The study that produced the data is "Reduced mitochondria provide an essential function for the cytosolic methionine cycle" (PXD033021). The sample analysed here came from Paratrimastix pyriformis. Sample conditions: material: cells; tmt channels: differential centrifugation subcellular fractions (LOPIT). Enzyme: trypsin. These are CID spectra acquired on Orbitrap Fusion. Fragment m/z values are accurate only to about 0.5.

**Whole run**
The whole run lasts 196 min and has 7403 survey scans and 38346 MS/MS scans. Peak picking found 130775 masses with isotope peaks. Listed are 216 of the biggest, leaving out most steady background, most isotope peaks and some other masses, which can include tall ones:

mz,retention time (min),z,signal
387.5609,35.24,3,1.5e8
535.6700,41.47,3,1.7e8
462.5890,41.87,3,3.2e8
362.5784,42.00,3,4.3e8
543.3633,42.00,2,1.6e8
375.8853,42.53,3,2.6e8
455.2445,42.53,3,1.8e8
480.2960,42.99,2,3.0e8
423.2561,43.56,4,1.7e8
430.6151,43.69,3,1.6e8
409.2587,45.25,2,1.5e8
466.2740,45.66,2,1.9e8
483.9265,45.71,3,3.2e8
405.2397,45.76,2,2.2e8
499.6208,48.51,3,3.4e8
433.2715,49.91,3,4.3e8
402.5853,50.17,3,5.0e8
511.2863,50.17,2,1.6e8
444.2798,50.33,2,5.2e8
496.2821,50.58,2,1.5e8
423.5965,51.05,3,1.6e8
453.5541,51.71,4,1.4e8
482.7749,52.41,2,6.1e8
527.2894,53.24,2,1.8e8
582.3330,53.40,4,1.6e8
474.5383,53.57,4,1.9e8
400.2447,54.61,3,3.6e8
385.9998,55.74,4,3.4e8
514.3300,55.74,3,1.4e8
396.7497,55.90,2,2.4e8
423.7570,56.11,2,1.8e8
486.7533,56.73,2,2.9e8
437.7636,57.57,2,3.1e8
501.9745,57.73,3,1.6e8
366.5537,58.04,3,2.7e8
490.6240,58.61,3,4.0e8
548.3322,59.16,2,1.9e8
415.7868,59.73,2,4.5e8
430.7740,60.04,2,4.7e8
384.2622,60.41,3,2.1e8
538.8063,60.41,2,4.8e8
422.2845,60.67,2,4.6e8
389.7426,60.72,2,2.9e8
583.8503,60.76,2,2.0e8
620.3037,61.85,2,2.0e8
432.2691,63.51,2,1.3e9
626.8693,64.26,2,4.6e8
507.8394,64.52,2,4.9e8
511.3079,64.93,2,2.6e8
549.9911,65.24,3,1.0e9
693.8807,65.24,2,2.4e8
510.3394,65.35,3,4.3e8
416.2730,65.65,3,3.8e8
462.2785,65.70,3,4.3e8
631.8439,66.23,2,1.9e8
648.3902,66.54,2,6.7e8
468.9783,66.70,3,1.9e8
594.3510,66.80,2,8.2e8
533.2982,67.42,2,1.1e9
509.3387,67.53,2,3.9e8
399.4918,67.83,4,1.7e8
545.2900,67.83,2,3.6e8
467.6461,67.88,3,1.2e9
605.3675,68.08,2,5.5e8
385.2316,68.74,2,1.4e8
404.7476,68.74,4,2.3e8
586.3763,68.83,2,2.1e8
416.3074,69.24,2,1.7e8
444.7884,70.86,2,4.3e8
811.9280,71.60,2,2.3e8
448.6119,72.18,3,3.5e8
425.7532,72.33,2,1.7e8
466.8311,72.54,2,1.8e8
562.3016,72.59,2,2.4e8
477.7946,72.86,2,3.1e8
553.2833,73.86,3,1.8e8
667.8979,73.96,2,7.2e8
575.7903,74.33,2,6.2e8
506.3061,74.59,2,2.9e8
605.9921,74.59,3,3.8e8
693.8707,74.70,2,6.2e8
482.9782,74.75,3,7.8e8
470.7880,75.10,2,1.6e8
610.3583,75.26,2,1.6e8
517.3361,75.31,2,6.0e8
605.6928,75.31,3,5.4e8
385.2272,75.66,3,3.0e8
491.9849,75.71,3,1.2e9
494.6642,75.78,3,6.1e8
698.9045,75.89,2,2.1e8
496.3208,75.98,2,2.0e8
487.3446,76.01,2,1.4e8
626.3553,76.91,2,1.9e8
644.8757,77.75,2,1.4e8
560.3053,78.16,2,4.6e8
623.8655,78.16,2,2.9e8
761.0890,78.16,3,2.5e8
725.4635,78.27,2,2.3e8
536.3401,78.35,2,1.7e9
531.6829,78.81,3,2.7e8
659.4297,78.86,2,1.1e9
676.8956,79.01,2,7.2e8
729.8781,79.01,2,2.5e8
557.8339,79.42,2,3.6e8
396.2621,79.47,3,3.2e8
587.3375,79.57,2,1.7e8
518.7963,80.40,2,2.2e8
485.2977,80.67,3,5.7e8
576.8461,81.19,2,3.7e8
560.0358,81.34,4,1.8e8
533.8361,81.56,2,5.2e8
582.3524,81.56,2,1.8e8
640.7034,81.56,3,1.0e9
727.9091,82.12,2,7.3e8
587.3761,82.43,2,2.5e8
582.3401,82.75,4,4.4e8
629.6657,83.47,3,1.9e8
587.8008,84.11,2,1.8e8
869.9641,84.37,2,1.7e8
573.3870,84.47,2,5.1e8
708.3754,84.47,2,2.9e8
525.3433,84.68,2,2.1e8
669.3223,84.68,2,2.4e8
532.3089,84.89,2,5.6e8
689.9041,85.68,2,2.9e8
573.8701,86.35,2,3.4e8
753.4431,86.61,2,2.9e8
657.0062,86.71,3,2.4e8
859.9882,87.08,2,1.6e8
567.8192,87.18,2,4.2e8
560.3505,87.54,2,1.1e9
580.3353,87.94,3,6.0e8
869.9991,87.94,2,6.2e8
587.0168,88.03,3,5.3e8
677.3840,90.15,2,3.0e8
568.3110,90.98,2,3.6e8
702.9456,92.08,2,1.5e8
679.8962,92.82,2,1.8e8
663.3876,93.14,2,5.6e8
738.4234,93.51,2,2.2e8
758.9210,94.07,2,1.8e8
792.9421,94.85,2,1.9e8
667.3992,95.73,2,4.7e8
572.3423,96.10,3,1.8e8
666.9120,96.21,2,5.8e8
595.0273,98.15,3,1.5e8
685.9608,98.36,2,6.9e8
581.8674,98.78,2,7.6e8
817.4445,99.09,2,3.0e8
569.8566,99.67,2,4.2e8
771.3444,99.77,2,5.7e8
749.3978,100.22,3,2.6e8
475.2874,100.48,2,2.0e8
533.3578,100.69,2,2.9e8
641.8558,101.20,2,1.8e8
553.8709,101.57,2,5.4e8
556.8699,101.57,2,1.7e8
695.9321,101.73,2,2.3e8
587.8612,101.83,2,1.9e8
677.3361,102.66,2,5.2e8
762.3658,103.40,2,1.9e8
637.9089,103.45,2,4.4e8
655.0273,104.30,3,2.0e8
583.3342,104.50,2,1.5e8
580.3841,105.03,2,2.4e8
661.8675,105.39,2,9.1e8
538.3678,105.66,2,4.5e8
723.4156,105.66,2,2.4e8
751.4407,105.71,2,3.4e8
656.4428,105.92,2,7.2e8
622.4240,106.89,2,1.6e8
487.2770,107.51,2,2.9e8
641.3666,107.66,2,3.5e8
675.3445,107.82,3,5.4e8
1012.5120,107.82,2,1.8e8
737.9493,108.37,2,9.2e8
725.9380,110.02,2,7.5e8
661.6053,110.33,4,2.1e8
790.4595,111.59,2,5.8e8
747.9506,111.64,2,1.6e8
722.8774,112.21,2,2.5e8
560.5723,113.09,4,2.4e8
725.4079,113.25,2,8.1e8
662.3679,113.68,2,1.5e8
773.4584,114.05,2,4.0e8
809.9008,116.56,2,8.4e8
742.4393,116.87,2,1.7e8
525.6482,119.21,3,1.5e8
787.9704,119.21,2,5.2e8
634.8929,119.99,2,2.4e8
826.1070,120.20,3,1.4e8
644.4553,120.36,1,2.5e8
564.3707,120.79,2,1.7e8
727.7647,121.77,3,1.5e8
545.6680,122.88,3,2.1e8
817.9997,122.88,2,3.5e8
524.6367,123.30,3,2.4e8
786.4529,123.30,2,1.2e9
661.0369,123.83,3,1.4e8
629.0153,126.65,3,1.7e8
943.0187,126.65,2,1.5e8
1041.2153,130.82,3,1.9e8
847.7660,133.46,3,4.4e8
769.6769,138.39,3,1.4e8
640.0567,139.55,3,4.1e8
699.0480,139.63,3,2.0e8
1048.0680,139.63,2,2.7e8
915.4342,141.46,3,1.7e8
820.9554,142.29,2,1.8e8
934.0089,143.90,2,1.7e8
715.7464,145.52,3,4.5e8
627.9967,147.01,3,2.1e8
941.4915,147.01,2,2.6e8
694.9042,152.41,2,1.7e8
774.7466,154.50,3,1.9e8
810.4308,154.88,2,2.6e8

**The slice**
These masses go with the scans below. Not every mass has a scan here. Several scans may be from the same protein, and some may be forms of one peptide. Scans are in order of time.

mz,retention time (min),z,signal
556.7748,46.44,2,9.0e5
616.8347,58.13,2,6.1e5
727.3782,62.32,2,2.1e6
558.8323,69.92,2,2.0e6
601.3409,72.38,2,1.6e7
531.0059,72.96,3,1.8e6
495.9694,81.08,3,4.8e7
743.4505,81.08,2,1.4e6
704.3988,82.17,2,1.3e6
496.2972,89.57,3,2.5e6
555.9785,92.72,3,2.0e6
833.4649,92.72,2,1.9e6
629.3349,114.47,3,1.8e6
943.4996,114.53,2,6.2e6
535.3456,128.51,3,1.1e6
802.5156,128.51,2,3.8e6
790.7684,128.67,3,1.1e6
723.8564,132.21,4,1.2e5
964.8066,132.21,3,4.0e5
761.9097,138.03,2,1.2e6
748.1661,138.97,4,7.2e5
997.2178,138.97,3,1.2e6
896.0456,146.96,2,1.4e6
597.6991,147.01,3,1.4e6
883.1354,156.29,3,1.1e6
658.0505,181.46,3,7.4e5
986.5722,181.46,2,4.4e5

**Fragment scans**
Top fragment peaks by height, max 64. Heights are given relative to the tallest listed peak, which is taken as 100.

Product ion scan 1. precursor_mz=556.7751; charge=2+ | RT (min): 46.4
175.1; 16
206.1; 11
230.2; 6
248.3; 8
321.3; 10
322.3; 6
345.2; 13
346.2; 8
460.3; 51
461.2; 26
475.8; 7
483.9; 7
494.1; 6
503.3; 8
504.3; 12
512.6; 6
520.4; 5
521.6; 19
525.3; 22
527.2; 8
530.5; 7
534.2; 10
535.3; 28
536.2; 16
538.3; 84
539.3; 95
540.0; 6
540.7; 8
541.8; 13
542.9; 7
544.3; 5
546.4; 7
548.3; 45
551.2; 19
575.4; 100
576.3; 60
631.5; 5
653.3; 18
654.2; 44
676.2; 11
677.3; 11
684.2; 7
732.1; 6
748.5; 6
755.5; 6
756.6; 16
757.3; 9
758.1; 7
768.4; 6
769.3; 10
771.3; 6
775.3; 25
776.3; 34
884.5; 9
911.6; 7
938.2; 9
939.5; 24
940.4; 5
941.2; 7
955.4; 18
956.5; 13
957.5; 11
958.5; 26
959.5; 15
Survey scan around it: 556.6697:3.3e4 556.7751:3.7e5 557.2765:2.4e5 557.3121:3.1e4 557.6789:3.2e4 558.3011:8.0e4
Match: [+229.1629]-DDDTVYR
Reliability: very high
Fragment matches: {"y1 +R": 175.1, "y4 +TVY": 538.3, "y5 +D": 653.3, "y6 +D": 768.4, "b1 +[+229.1629]-D": 345.2, "b2 +D": 460.3, "b3 +D": 575.4, "b4 +T": 676.2, "b5 +V": 775.3, "y4-H2O": 520.4, "b5-H2O": 757.3}

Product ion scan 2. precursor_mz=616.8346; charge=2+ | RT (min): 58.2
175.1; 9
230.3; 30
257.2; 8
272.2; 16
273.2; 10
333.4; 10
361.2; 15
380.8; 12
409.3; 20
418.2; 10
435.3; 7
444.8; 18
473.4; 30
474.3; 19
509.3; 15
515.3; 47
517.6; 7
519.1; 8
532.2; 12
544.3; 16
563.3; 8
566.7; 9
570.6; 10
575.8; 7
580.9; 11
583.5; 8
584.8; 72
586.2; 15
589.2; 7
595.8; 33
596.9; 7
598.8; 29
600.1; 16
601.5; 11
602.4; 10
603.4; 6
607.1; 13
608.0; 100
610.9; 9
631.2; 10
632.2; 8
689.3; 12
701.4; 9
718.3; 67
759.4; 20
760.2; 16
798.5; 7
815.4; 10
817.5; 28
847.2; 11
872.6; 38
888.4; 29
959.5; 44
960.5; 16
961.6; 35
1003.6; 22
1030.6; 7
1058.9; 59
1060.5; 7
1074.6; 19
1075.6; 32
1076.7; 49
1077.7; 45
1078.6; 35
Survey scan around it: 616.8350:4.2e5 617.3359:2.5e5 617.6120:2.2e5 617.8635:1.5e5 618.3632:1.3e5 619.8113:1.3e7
Match: [+229.1629]-MGNGEVAAVR
Reliability: very high
Fragment matches: {"y1 +R": 175.1, "y5": 515.3, "y7 +GE": 701.4, "y8 +N": 815.4, "y9 +G": 872.6, "b1 +[+229.1629]-M": 361.2, "b2 +G": 418.2, "b3 +N": 532.2, "b4 +G": 589.2, "b5 +E": 718.3, "b6 +V": 817.5, "b7 +A": 888.4, "b8 +A": 959.5, "y2-NH3": 257.2, "y8-NH3": 798.5, "a1": 333.4, "a9": 1030.6, "precursor-H2O++": 608.0, "b8 isotope": 960.5}

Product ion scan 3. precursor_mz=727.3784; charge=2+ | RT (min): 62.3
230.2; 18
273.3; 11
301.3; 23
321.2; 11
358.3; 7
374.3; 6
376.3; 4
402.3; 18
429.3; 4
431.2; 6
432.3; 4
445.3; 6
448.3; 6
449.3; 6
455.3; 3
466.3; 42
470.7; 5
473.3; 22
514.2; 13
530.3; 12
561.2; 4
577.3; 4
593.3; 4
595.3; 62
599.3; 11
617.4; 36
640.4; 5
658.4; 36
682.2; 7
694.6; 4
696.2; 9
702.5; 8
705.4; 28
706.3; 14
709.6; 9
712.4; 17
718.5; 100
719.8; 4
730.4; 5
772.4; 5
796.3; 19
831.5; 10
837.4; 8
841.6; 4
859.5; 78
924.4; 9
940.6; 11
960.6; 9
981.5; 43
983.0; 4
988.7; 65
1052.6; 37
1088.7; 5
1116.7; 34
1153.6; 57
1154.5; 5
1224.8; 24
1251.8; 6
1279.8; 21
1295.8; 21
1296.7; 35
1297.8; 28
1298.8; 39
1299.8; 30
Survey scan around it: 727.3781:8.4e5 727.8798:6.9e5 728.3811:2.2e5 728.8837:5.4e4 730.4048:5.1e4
Match: [+229.1629]-ATAGSLEEQYR
Reliability: very high
Fragment matches: {"y3 +QYR": 466.3, "y4 +E": 595.3, "y6 +LE": 837.4, "y7 +S": 924.4, "y8 +G": 981.5, "y9 +A": 1052.6, "y10 +T": 1153.6, "b1 +[+229.1629]-A": 301.3, "b2 +T": 402.3, "b3 +A": 473.3, "b4 +G": 530.3, "b5 +S": 617.4, "b6 +L": 730.4, "b7 +E": 859.5, "b8 +E": 988.7, "b9 +Q": 1116.7, "b10 +Y": 1279.8, "y2-NH3": 321.2, "y3-H2O": 448.3, "y3-NH3": 449.3, "b3-H2O": 455.3, "b5-H2O": 599.3, "b6-H2O": 712.4, "b7-H2O": 841.6, "a1": 273.3, "a2": 374.3, "a3": 445.3, "a6": 702.5, "a8": 960.6, "a9": 1088.7, "a10": 1251.8, "precursor-H2O++": 718.5, "y10 isotope": 1154.5}

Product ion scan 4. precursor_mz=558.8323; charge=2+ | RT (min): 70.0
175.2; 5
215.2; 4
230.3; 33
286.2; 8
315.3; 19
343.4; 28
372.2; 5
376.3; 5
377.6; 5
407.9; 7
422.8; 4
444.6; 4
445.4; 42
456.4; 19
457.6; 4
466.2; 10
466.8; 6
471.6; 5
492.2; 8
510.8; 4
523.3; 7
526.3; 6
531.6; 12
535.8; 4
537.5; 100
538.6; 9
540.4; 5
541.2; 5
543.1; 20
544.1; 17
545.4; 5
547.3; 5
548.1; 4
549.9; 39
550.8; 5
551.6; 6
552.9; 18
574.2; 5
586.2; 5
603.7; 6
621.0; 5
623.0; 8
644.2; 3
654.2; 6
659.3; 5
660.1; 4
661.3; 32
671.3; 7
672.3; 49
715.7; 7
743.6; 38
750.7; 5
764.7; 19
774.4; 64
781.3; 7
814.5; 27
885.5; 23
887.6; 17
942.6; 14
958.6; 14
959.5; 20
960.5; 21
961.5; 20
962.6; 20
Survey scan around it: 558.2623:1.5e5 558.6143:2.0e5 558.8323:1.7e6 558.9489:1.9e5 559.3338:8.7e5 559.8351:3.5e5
Match: [+229.1629]-ILSEAAAGR
Reliability: very high
Fragment matches: {"y1 +R": 175.2, "y5": 445.4, "y7 +SE": 661.3, "y8 +L": 774.4, "b1 +[+229.1629]-I": 343.4, "b2 +L": 456.4, "b4 +SE": 672.3, "b5 +A": 743.6, "b6 +A": 814.5, "b7 +A": 885.5, "b8 +G": 942.6, "y2-NH3": 215.2, "y3-NH3": 286.2, "a1": 315.3, "precursor-H2O++": 549.9}

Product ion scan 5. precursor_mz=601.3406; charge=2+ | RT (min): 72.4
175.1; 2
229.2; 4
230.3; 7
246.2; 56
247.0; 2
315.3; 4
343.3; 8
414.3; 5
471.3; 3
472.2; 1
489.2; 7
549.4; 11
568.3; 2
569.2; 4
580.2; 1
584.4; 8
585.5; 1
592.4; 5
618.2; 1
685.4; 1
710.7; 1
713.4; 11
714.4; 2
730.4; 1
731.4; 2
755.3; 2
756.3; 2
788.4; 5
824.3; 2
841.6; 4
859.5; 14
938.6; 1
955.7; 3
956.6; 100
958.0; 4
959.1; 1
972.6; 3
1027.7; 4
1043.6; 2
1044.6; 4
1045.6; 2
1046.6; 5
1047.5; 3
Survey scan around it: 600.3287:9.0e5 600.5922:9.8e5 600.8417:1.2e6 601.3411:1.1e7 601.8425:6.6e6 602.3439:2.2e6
Match: [+229.1629]-IAGLEQDAR
Reliability: very high
Fragment matches: {"y1 +R": 175.1, "y2 +A": 246.2, "y4 +QD": 489.2, "y7 +GLE": 788.4, "y8 +A": 859.5, "b1 +[+229.1629]-I": 343.3, "b2 +A": 414.3, "b4 +GL": 584.4, "b5 +E": 713.4, "b6 +Q": 841.6, "b7 +D": 956.6, "b8 +A": 1027.7, "y2-NH3": 229.2, "b7-H2O": 938.6, "a1": 315.3, "precursor-H2O++": 592.4, "b4 isotope": 585.5}

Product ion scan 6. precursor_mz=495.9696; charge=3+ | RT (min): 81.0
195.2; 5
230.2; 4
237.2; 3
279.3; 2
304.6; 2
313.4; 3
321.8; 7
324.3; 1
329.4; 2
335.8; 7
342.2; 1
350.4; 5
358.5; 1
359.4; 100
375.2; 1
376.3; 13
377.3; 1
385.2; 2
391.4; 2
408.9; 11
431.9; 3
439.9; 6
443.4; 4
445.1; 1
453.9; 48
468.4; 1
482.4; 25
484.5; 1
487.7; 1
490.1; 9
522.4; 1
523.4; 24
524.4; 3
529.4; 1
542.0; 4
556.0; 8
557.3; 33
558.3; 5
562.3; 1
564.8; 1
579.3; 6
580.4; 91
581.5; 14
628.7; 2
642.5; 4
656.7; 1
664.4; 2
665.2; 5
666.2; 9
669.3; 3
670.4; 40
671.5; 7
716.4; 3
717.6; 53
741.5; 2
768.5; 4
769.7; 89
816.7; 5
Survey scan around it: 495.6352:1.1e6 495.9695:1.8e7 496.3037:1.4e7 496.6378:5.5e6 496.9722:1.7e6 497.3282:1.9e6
Match: [+229.1629]-VNNIVHGFK[+229.1629]
Reliability: very high
Fragment matches: {"y1 +K[+229.1629]": 376.3, "y2 +F": 523.4, "y3 +G": 580.4, "y4 +H": 717.6, "y4++": 359.4, "y5 +V": 816.7, "y5++": 408.9, "y8++ +NNI": 579.3, "b1 +[+229.1629]-V": 329.4, "b2 +N": 443.4, "b3 +N": 557.3, "b4 +I": 670.4, "b4++": 335.8, "b5 +V": 769.7, "b6++ +H": 453.9, "b7++ +G": 482.4, "b8++ +F": 556.0, "precursor-H2O+++": 490.1, "y1 isotope": 377.3, "y2 isotope": 524.4, "b3 isotope": 558.3, "y3 isotope": 581.5, "b4 isotope": 671.5}

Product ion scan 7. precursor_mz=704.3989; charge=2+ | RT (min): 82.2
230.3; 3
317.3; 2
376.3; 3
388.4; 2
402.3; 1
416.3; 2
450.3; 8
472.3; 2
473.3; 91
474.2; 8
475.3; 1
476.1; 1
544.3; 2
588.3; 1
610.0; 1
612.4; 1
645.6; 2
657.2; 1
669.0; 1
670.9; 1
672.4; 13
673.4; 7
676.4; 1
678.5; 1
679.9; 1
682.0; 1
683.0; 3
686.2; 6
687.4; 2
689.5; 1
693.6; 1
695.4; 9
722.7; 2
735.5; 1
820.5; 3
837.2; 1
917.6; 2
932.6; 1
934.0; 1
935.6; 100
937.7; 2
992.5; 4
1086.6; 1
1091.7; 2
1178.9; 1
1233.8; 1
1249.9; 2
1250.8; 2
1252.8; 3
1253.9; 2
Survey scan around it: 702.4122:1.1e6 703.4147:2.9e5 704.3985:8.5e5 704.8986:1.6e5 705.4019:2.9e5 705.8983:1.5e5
Match: [+229.1629]-SVGAEFDPK[+229.1629]
Reliability: very high
Fragment matches: {"y1 +K[+229.1629]": 376.3, "y6": 935.6, "y7 +G": 992.5, "b2 +[+229.1629]-SV": 416.3, "b4 +GA": 544.3, "b6 +EF": 820.5, "a5": 645.6, "y2 or b3": 473.3, "precursor-H2O++": 695.4}

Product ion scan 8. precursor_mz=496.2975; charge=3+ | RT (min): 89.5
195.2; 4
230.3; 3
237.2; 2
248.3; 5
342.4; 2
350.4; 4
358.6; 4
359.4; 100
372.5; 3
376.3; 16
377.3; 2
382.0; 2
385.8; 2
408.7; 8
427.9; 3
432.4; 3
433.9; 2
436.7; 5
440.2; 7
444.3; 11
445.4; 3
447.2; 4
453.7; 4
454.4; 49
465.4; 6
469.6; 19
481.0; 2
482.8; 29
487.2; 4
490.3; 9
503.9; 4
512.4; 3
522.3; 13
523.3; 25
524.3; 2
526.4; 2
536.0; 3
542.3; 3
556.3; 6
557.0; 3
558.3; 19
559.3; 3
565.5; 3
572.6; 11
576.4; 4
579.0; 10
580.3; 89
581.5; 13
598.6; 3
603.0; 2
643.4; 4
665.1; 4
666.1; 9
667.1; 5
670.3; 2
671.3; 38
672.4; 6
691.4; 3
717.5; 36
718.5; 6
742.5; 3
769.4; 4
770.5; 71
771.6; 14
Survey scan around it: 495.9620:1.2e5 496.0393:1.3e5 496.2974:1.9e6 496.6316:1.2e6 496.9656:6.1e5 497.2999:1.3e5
Against scan 6, this peptide measures about 0.98 Da heavier. The peaks in common include that scan's b6++, b7++, y1, y2, y3, y4, y4++ and y5++.
Match: [+229.1629]-VN[+0.9840]NIVHGFK[+229.1629]
Reliability: high
Fragment matches: {"y1 +K[+229.1629]": 376.3, "y2 +F": 523.3, "y3 +G": 580.3, "y4 +H": 717.5, "y4++": 359.4, "y5++ +V": 408.7, "y6++ +I": 465.4, "y7++ +N": 522.3, "b2 +[+229.1629]-VN[+0.9840]": 444.3, "b3 +N": 558.3, "b4 +I": 671.3, "b5 +V": 770.5, "b6++ +H": 454.4, "b7++ +G": 482.8, "precursor-H2O+++": 490.3, "y1 isotope": 377.3, "b2 isotope": 445.4, "y2 isotope": 524.3, "b3 isotope": 559.3, "y3 isotope": 581.5, "b4 isotope": 672.4, "y4 isotope": 718.5, "b5 isotope": 771.6}

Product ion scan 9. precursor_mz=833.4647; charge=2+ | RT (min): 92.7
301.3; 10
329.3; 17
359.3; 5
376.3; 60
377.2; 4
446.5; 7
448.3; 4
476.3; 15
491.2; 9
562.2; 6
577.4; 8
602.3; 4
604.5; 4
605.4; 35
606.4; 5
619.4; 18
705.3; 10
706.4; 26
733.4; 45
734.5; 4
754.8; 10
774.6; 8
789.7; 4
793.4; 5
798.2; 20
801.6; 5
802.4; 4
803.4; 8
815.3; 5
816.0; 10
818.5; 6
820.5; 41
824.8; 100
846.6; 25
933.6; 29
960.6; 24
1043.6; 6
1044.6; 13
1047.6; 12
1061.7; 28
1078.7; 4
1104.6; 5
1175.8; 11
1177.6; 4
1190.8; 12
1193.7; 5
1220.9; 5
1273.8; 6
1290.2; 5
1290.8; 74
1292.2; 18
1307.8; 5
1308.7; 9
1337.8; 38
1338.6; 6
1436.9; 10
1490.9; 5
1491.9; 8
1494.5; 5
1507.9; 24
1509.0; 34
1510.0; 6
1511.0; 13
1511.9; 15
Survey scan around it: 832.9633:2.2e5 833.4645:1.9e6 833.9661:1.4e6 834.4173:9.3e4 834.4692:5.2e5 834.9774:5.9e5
Match: [+229.1629]-VFEQLNSGADK[+229.1629]
Reliability: very high
Fragment matches: {"y1 +K[+229.1629]": 376.3, "y2 +D": 491.2, "y3 +A": 562.2, "y4 +G": 619.4, "y5 +S": 706.4, "y6 +N": 820.5, "y7 +L": 933.6, "y8 +Q": 1061.7, "y9 +E": 1190.8, "y10 +F": 1337.8, "b1 +[+229.1629]-V": 329.3, "b2 +F": 476.3, "b3 +E": 605.4, "b4 +Q": 733.4, "b5 +L": 846.6, "b6 +N": 960.6, "b7 +S": 1047.6, "b8 +G": 1104.6, "b9 +A": 1175.8, "b10 +D": 1290.8, "y1-NH3": 359.3, "y6-NH3": 803.4, "y8-H2O": 1043.6, "y8-NH3": 1044.6, "b10-NH3": 1273.8, "a1": 301.3, "a2": 448.3, "a3": 577.4, "a4": 705.3, "precursor-H2O++": 824.8, "y1 isotope": 377.2, "b3 isotope": 606.4, "b4 isotope": 734.5, "y10 isotope": 1338.6}

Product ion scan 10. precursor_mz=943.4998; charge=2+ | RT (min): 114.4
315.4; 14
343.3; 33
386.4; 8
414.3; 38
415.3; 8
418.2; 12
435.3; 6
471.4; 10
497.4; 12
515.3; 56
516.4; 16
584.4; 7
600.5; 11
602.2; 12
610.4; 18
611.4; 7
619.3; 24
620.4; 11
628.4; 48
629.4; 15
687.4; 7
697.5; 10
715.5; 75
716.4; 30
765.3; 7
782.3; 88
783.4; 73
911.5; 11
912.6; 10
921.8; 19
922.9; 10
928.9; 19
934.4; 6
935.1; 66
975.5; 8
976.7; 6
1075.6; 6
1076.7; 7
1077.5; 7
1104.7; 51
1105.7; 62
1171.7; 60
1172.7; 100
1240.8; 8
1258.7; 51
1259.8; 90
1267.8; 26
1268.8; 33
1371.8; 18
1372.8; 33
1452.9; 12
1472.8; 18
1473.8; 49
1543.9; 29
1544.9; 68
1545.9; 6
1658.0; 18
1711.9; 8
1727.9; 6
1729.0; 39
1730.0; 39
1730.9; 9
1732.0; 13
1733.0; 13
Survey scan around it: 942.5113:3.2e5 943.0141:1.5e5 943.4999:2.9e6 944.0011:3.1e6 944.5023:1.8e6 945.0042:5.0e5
Match: [+229.1629]-LATLSPYEYPSPYR
Reliability: very high
Fragment matches: {"y3 +PYR": 435.3, "y5 +PS": 619.3, "y6 +Y": 782.3, "y7 +E": 911.5, "y9 +PY": 1171.7, "y10 +S": 1258.7, "y11 +L": 1371.8, "y12 +T": 1472.8, "y13 +A": 1543.9, "b1 +[+229.1629]-L": 343.3, "b2 +A": 414.3, "b3 +T": 515.3, "b4 +L": 628.4, "b5 +S": 715.5, "b7 +PY": 975.5, "b8 +E": 1104.7, "b9 +Y": 1267.8, "b13": 1711.9, "y3-NH3": 418.2, "y6-NH3": 765.3, "y10-H2O": 1240.8, "b3-H2O": 497.4, "b4-H2O": 610.4, "b5-H2O": 697.5, "a1": 315.4, "a2": 386.4, "a4": 600.5, "a5": 687.4, "a8": 1076.7, "precursor-H2O++": 934.4, "b2 isotope": 415.3, "b3 isotope": 516.4, "b4-H2O isotope": 611.4, "y5 isotope": 620.4, "b4 isotope": 629.4, "b5 isotope": 716.4, "b7 isotope": 976.7}

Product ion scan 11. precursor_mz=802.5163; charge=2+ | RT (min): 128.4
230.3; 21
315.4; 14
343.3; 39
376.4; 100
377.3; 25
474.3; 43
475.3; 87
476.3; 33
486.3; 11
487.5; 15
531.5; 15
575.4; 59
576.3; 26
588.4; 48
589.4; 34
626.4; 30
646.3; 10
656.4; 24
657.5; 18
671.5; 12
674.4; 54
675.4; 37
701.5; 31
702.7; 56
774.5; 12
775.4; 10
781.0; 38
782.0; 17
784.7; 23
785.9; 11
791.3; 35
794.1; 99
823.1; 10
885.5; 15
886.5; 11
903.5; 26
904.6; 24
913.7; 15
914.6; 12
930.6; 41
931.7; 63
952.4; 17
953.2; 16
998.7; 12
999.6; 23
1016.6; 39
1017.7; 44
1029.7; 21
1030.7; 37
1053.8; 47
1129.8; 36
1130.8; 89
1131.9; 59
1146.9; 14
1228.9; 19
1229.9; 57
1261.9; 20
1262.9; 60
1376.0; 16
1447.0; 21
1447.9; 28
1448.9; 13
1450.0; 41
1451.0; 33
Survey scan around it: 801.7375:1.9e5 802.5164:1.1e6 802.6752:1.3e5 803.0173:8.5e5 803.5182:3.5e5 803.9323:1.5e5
Match: [+229.1629]-LMTVQTLIVK[+229.1629]
Reliability: very high
Fragment matches: {"y1 +K[+229.1629]": 376.4, "y2 +V": 475.3, "y3 +I": 588.4, "y4 +L": 701.5, "y6 +QT": 930.6, "y7 +V": 1029.7, "y8 +T": 1130.8, "y9 +M": 1261.9, "b1 +[+229.1629]-L": 343.3, "b2 +M": 474.3, "b3 +T": 575.4, "b4 +V": 674.4, "b6 +QT": 903.5, "b7 +L": 1016.6, "b8 +I": 1129.8, "b9 +V": 1228.9, "y6-NH3": 913.7, "b4-H2O": 656.4, "b6-H2O": 885.5, "b7-H2O": 998.7, "b7-NH3": 999.6, "a1": 315.4, "a4": 646.3, "a5": 774.5, "y1 isotope": 377.3, "y2 isotope": 476.3, "b3 isotope": 576.3, "y8 isotope": 1131.9}

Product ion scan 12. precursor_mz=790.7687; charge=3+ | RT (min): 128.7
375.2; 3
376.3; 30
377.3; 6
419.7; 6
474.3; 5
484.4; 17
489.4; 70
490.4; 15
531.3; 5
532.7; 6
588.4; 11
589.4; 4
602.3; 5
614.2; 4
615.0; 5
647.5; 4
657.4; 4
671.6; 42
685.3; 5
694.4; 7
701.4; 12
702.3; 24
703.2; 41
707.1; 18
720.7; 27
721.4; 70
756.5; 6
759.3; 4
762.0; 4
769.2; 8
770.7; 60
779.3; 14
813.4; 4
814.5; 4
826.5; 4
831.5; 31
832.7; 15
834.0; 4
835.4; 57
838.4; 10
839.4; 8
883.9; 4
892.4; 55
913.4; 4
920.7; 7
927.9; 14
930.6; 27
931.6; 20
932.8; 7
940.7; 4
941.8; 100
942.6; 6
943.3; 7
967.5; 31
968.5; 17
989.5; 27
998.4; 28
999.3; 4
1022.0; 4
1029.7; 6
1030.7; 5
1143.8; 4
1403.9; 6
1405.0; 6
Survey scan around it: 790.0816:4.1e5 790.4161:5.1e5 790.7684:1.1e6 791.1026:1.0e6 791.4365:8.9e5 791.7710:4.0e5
Match: [+229.1629]-WDAVHEPYNVVENVLK[+229.1629]
Reliability: very high
Fragment matches: {"y1 +K[+229.1629]": 376.3, "y2 +L": 489.4, "y3 +V": 588.4, "y5 +EN": 831.5, "y6 +V": 930.6, "y7 +V": 1029.7, "y8 +N": 1143.8, "y10 +PY": 1403.9, "y14++": 920.7, "b2 +[+229.1629]-WD": 531.3, "b3 +A": 602.3, "b4 +V": 701.4, "b5 +H": 838.4, "b5++": 419.7, "b6 +E": 967.5, "b6++": 484.4, "b9++ +PYN": 671.6, "b10++ +V": 720.7, "b11++ +V": 770.7, "b13++ +EN": 892.4, "b14++ +V": 941.8, "b15++ +L": 998.4, "y5-H2O": 813.4, "y5-NH3": 814.5, "y10++ or y4": 702.3, "y1 isotope": 377.3, "y2 isotope": 490.4, "y3 isotope": 589.4, "y5 isotope": 832.7, "y6 isotope": 931.6, "b6 isotope": 968.5}

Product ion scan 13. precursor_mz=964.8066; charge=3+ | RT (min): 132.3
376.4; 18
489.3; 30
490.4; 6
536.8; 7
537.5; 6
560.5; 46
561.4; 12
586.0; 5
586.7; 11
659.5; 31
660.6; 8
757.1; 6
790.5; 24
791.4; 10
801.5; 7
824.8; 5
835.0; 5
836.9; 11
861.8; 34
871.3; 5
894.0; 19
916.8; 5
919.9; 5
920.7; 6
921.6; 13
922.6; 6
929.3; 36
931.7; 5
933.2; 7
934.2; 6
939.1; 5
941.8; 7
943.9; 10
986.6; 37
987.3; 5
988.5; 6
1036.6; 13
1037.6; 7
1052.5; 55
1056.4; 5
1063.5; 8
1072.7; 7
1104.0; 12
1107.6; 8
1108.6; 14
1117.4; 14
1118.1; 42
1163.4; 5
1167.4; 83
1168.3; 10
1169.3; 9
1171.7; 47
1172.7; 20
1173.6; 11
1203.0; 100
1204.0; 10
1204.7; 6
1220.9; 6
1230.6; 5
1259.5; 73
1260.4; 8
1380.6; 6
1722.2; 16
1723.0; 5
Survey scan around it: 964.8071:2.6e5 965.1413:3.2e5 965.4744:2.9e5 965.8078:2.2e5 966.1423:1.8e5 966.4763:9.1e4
Match: [+229.1629]-SHAATMDEVPDEC[+57.0215]LADMMVAIK[+229.1629]
Reliability: very high
Fragment matches: {"y1 +K[+229.1629]": 376.4, "y2 +I": 489.3, "y3 +A": 560.5, "y4 +V": 659.5, "y5 +M": 790.5, "y6 +M": 921.6, "y7 +D": 1036.6, "y8 +A": 1107.6, "y10 +C[+57.0215]L": 1380.6, "y13++ +PDE": 861.8, "b8": 1072.7, "b8++": 536.8, "b9 +V": 1171.7, "b9++": 586.7, "b12++ +PDE": 757.1, "b13++ +C[+57.0215]": 836.9, "b15++ +LA": 929.3, "b16++ +D": 986.6, "b18++ +MM": 1117.4, "b19++ +V": 1167.4, "b20++ +A": 1203.0, "b21++ +I": 1259.5, "b18-H2O++": 1108.6, "y2 isotope": 490.4, "y3 isotope": 561.4, "y4 isotope": 660.6, "y5 isotope": 791.4, "y6 isotope": 922.6, "y7 isotope": 1037.6, "b9 isotope": 1172.7}

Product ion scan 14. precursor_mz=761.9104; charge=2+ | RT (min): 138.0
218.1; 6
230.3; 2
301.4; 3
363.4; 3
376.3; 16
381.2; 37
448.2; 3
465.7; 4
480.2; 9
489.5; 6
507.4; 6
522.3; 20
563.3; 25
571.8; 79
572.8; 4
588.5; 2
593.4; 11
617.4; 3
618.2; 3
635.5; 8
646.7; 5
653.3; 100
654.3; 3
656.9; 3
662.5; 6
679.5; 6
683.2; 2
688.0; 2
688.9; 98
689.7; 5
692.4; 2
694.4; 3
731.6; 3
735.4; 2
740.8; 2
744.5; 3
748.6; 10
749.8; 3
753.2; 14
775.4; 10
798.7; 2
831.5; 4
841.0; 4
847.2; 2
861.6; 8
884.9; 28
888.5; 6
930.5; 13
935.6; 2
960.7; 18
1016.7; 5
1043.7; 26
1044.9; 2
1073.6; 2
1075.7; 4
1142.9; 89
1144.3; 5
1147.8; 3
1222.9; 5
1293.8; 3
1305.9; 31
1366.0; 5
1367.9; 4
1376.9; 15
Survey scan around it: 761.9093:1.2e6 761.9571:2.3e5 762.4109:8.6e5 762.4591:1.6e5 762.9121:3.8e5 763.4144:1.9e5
Match: [+229.1629]-WTANEVLVYAQ
Reliability: very high
Fragment matches: {"y2 +AQ": 218.1, "y3 +Y": 381.2, "y4 +V": 480.2, "y5 +L": 593.4, "y6 +V": 692.4, "y8 +NE": 935.6, "b3 +[+229.1629]-WTA": 588.5, "b5 +NE": 831.5, "b6 +V": 930.5, "b7 +L": 1043.7, "b8 +V": 1142.9, "b9 +Y": 1305.9, "b10 +A": 1376.9, "a2": 489.5, "precursor-H2O++": 753.2}

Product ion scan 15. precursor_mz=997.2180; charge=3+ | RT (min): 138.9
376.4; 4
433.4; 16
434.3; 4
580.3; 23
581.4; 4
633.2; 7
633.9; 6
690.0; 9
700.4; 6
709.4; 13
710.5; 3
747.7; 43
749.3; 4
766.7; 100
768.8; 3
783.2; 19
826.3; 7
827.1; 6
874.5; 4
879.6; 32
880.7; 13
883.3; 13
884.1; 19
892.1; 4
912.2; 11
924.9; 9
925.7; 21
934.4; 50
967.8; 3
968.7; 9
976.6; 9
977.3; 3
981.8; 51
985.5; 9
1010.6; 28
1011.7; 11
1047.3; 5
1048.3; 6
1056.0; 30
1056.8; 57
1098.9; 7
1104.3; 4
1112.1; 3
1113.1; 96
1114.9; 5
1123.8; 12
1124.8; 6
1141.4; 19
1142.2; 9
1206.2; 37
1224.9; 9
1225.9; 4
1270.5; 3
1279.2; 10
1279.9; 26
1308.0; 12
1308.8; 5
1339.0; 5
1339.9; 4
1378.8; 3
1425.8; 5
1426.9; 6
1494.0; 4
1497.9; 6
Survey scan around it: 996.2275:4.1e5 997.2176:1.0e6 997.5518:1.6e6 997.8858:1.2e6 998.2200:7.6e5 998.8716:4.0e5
Match: [+229.1629]-LK[+229.1629]PSSMYLDASNTLMLGEFGK[+229.1629]
Reliability: very high
Fragment matches: {"y1 +K[+229.1629]": 376.4, "y2 +G": 433.4, "y3 +F": 580.3, "y4 +E": 709.4, "y5 +G": 766.7, "y6 +L": 879.6, "y7 +M": 1010.6, "y8 +L": 1123.8, "y9 +T": 1224.9, "y10 +N": 1339.0, "y11 +S": 1425.8, "b2 +[+229.1629]-LK[+229.1629]": 700.4, "b8": 1378.8, "b8++": 690.0, "b9 +D": 1494.0, "b9++": 747.7, "b10++ +A": 783.2, "b13++ +SNT": 934.4, "b15++ +LM": 1056.0, "b16++ +L": 1113.1, "b17++ +G": 1141.4, "b19++ +EF": 1279.2, "b20++ +G": 1308.0, "b12-H2O++": 874.5, "b14-H2O++": 981.8, "y20+++ or b12++": 883.3, "y2 isotope": 434.3, "y3 isotope": 581.4, "y4 isotope": 710.5, "y6 isotope": 880.7, "y7 isotope": 1011.7, "y8 isotope": 1124.8, "y9 isotope": 1225.9, "y10 isotope": 1339.9}

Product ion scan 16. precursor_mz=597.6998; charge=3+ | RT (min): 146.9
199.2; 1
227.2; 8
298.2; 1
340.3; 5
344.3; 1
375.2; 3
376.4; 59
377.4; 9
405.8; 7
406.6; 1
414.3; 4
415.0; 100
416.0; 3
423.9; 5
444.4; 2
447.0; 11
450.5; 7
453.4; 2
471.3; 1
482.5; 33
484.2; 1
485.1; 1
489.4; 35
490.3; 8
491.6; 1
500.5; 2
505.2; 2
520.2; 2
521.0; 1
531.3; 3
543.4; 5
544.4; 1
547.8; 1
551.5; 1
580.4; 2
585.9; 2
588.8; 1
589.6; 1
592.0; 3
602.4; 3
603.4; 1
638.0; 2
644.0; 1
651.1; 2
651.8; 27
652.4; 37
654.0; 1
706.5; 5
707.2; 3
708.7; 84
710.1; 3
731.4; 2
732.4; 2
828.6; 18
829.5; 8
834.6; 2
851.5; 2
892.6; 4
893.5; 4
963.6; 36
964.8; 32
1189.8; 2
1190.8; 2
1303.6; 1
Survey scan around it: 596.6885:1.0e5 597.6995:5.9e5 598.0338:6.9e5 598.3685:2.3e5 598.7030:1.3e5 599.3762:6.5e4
Match: [+229.1629]-TLVYWAPELLK[+229.1629]
Reliability: very high
Fragment matches: {"y1 +K[+229.1629]": 376.4, "y2 +L": 489.4, "y3 +L": 602.4, "y5 +PE": 828.6, "y5++": 415.0, "y6++ +A": 450.5, "b2 +[+229.1629]-TL": 444.4, "b4 +VY": 706.5, "b5 +W": 892.6, "b5++": 447.0, "b6 +A": 963.6, "b6++": 482.5, "b8 +PE": 1189.8, "b9++ +L": 651.8, "b10++ +L": 708.7, "y5-H2O++": 405.8, "precursor-H2O+++": 592.0, "y1 isotope": 377.4, "y2 isotope": 490.3, "y3 isotope": 603.4, "y5 isotope": 829.5}

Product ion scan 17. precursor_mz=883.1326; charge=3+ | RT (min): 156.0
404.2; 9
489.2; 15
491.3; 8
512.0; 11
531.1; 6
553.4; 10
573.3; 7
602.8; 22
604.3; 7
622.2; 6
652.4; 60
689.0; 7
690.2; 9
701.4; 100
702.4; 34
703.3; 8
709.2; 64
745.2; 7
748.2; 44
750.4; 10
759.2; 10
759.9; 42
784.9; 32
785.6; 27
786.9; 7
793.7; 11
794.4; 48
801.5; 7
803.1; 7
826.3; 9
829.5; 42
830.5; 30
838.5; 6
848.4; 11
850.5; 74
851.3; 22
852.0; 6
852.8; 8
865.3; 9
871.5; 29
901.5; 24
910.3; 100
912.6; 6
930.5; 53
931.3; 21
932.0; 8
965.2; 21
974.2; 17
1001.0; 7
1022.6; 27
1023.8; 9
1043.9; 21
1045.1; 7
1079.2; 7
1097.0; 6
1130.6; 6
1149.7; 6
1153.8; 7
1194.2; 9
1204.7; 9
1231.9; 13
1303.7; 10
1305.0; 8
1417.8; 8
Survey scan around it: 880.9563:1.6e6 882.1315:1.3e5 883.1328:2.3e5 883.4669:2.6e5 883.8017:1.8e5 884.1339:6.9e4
Match: [+229.1629]-MVDDSAEQVVLTSLTQPLSAASR
Reliability: very high
Fragment matches: {"y4": 404.2, "y5 +S": 491.3, "y6 +L": 604.3, "y7 +P": 701.4, "y8 +Q": 829.5, "y9 +T": 930.5, "y11 +SL": 1130.6, "b6": 848.4, "b8++ +EQ": 553.4, "b9 +V": 1204.7, "b9++": 602.8, "b10 +V": 1303.7, "b10++": 652.4, "b11++ +L": 709.2, "b13++ +TS": 803.1, "b15++ +LT": 910.3, "b16++ +Q": 974.2, "b17++ +P": 1022.6, "b18++ +L": 1079.2, "y9-H2O": 912.6, "b12-H2O++": 750.4, "b14-H2O++": 850.5, "b16-H2O++": 965.2, "b12++ or b5-H2O": 759.2, "b15-H2O++ or b15-NH3++": 901.5, "y7 isotope": 702.4, "y9 isotope": 931.3}

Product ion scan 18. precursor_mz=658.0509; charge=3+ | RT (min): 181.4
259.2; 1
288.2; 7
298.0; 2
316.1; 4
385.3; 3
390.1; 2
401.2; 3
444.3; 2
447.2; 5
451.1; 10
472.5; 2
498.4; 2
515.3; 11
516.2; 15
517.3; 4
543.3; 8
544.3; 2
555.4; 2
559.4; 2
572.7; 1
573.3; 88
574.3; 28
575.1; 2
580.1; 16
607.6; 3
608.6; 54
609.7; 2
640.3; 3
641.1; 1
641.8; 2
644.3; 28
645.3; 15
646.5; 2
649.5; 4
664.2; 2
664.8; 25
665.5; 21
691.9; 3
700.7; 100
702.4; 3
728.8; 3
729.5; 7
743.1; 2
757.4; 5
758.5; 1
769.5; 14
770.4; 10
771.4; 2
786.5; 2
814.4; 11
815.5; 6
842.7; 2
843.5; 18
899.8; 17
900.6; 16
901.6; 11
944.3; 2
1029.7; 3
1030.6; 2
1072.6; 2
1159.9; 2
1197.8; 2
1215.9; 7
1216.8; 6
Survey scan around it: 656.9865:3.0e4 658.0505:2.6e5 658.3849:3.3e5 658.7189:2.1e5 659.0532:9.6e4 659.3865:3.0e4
Match: [+229.1629]-TLVLLMEEGIAGDLLR
Reliability: very high
Fragment matches: {"y2 +LR": 288.2, "y3 +L": 401.2, "y4 +D": 516.2, "y5 +G": 573.3, "y6 +A": 644.3, "y7 +I": 757.4, "y8 +G": 814.4, "y10 +EE": 1072.6, "b3 +[+229.1629]-TLV": 543.3, "b5 +LL": 769.5, "b6++ +M": 451.1, "b7 +E": 1029.7, "b8++ +E": 580.1, "b9++ +G": 608.6, "b10++ +I": 664.8, "b11++ +A": 700.7, "b13++ +GD": 786.5, "b15++ +LL": 899.8, "y5-H2O": 555.4, "a3 or b7++": 515.3, "y4 isotope": 517.3, "b3 isotope": 544.3, "y5 isotope": 574.3, "y6 isotope": 645.3, "y7 isotope": 758.5, "y8 isotope": 815.5, "b7 isotope": 1030.6}

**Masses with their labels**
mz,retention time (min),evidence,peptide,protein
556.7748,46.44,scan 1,[+229.1629]-DDDTVYR,non-specific serine/threonine protein kinase (A0ABQ8UD33)
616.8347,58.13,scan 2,[+229.1629]-MGNGEVAAVR,Uncharacterized protein (A0ABQ8UQA3)
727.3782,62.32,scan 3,[+229.1629]-ATAGSLEEQYR,Vacuolar fusion protein CCZ1 (A0ABQ8UG25)
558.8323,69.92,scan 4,[+229.1629]-ILSEAAAGR,Vacuolar fusion protein CCZ1 (A0ABQ8UG25)
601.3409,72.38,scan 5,[+229.1629]-IAGLEQDAR,non-specific serine/threonine protein kinase (A0ABQ8UD33)
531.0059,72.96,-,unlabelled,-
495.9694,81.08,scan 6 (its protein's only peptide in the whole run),[+229.1629]-VNNIVHGFK[+229.1629],Cytoplasmic protein (A0ABQ8UXS9) (rests on one peptide)
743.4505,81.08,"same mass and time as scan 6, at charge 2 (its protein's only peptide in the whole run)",[+229.1629]-VNNIVHGFK[+229.1629],Cytoplasmic protein (A0ABQ8UXS9) (rests on one peptide)
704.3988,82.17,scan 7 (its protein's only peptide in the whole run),[+229.1629]-SVGAEFDPK[+229.1629],Flavin reductase family protein (A0ABQ8UPC1) (rests on one peptide)
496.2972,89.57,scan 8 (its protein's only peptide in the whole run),[+229.1629]-VN[+0.9840]NIVHGFK[+229.1629],Cytoplasmic protein (A0ABQ8UXS9) (rests on one peptide)
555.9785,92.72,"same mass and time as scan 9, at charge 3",[+229.1629]-VFEQLNSGADK[+229.1629],LIMR family protein (A0ABQ8UXY3)
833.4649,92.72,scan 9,[+229.1629]-VFEQLNSGADK[+229.1629],LIMR family protein (A0ABQ8UXY3)
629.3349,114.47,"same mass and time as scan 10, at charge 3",[+229.1629]-LATLSPYEYPSPYR,LIMR family protein (A0ABQ8UXY3)
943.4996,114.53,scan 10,[+229.1629]-LATLSPYEYPSPYR,LIMR family protein (A0ABQ8UXY3)
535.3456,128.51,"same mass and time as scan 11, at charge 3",[+229.1629]-LMTVQTLIVK[+229.1629],non-specific serine/threonine protein kinase (A0ABQ8UD33)
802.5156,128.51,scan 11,[+229.1629]-LMTVQTLIVK[+229.1629],non-specific serine/threonine protein kinase (A0ABQ8UD33)
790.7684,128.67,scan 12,[+229.1629]-WDAVHEPYNVVENVLK[+229.1629],non-specific serine/threonine protein kinase (A0ABQ8UD33)
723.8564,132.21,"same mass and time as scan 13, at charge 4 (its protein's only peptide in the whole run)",[+229.1629]-SHAATMDEVPDEC[+57.0215]LADMMVAIK[+229.1629],HIT family protein 1 (A0ABQ8UCT7) (rests on one peptide)
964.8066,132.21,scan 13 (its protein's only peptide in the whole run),[+229.1629]-SHAATMDEVPDEC[+57.0215]LADMMVAIK[+229.1629],HIT family protein 1 (A0ABQ8UCT7) (rests on one peptide)
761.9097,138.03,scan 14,[+229.1629]-WTANEVLVYAQ,non-specific serine/threonine protein kinase (A0ABQ8UD33)
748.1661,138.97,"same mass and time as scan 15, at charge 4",[+229.1629]-LK[+229.1629]PSSMYLDASNTLMLGEFGK[+229.1629],non-specific serine/threonine protein kinase (A0ABQ8UD33)
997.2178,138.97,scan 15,[+229.1629]-LK[+229.1629]PSSMYLDASNTLMLGEFGK[+229.1629],non-specific serine/threonine protein kinase (A0ABQ8UD33)
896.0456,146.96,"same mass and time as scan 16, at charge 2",[+229.1629]-TLVYWAPELLK[+229.1629],non-specific serine/threonine protein kinase (A0ABQ8UD33)
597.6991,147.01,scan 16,[+229.1629]-TLVYWAPELLK[+229.1629],non-specific serine/threonine protein kinase (A0ABQ8UD33)
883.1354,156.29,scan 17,[+229.1629]-MVDDSAEQVVLTSLTQPLSAASR,Uncharacterized protein (A0ABQ8UQA3)
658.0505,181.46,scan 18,[+229.1629]-TLVLLMEEGIAGDLLR,non-specific serine/threonine protein kinase (A0ABQ8UD33)
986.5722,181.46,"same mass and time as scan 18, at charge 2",[+229.1629]-TLVLLMEEGIAGDLLR,non-specific serine/threonine protein kinase (A0ABQ8UD33)

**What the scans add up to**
- Scans 1, 5, 11, 12, 14, 15, 16 and 18: 8 peptides of non-specific serine/threonine protein kinase (PAPYR_7445, A0ABQ8UD33). These scans cover residues 441-456, 495-515, 586-596, 669-679, 810-819, 925-933 and 1004-1026 of its 1125 residues.
- Scans 2 and 17: 2 peptides of Uncharacterized protein (PAPYR_5160, A0ABQ8UQA3). These scans cover residues 72-81 and 121-143 of its 251 residues.
- Scans 3 and 4: 2 peptides of Vacuolar fusion protein CCZ1 (PAPYR_6170, A0ABQ8UG25). These scans cover residues 520-539 of its 638 residues.
- Scans 9 and 10: 2 peptides of LIMR family protein (PAPYR_206, A0ABQ8UXY3). These scans cover residues 172-185 and 261-271 of its 505 residues.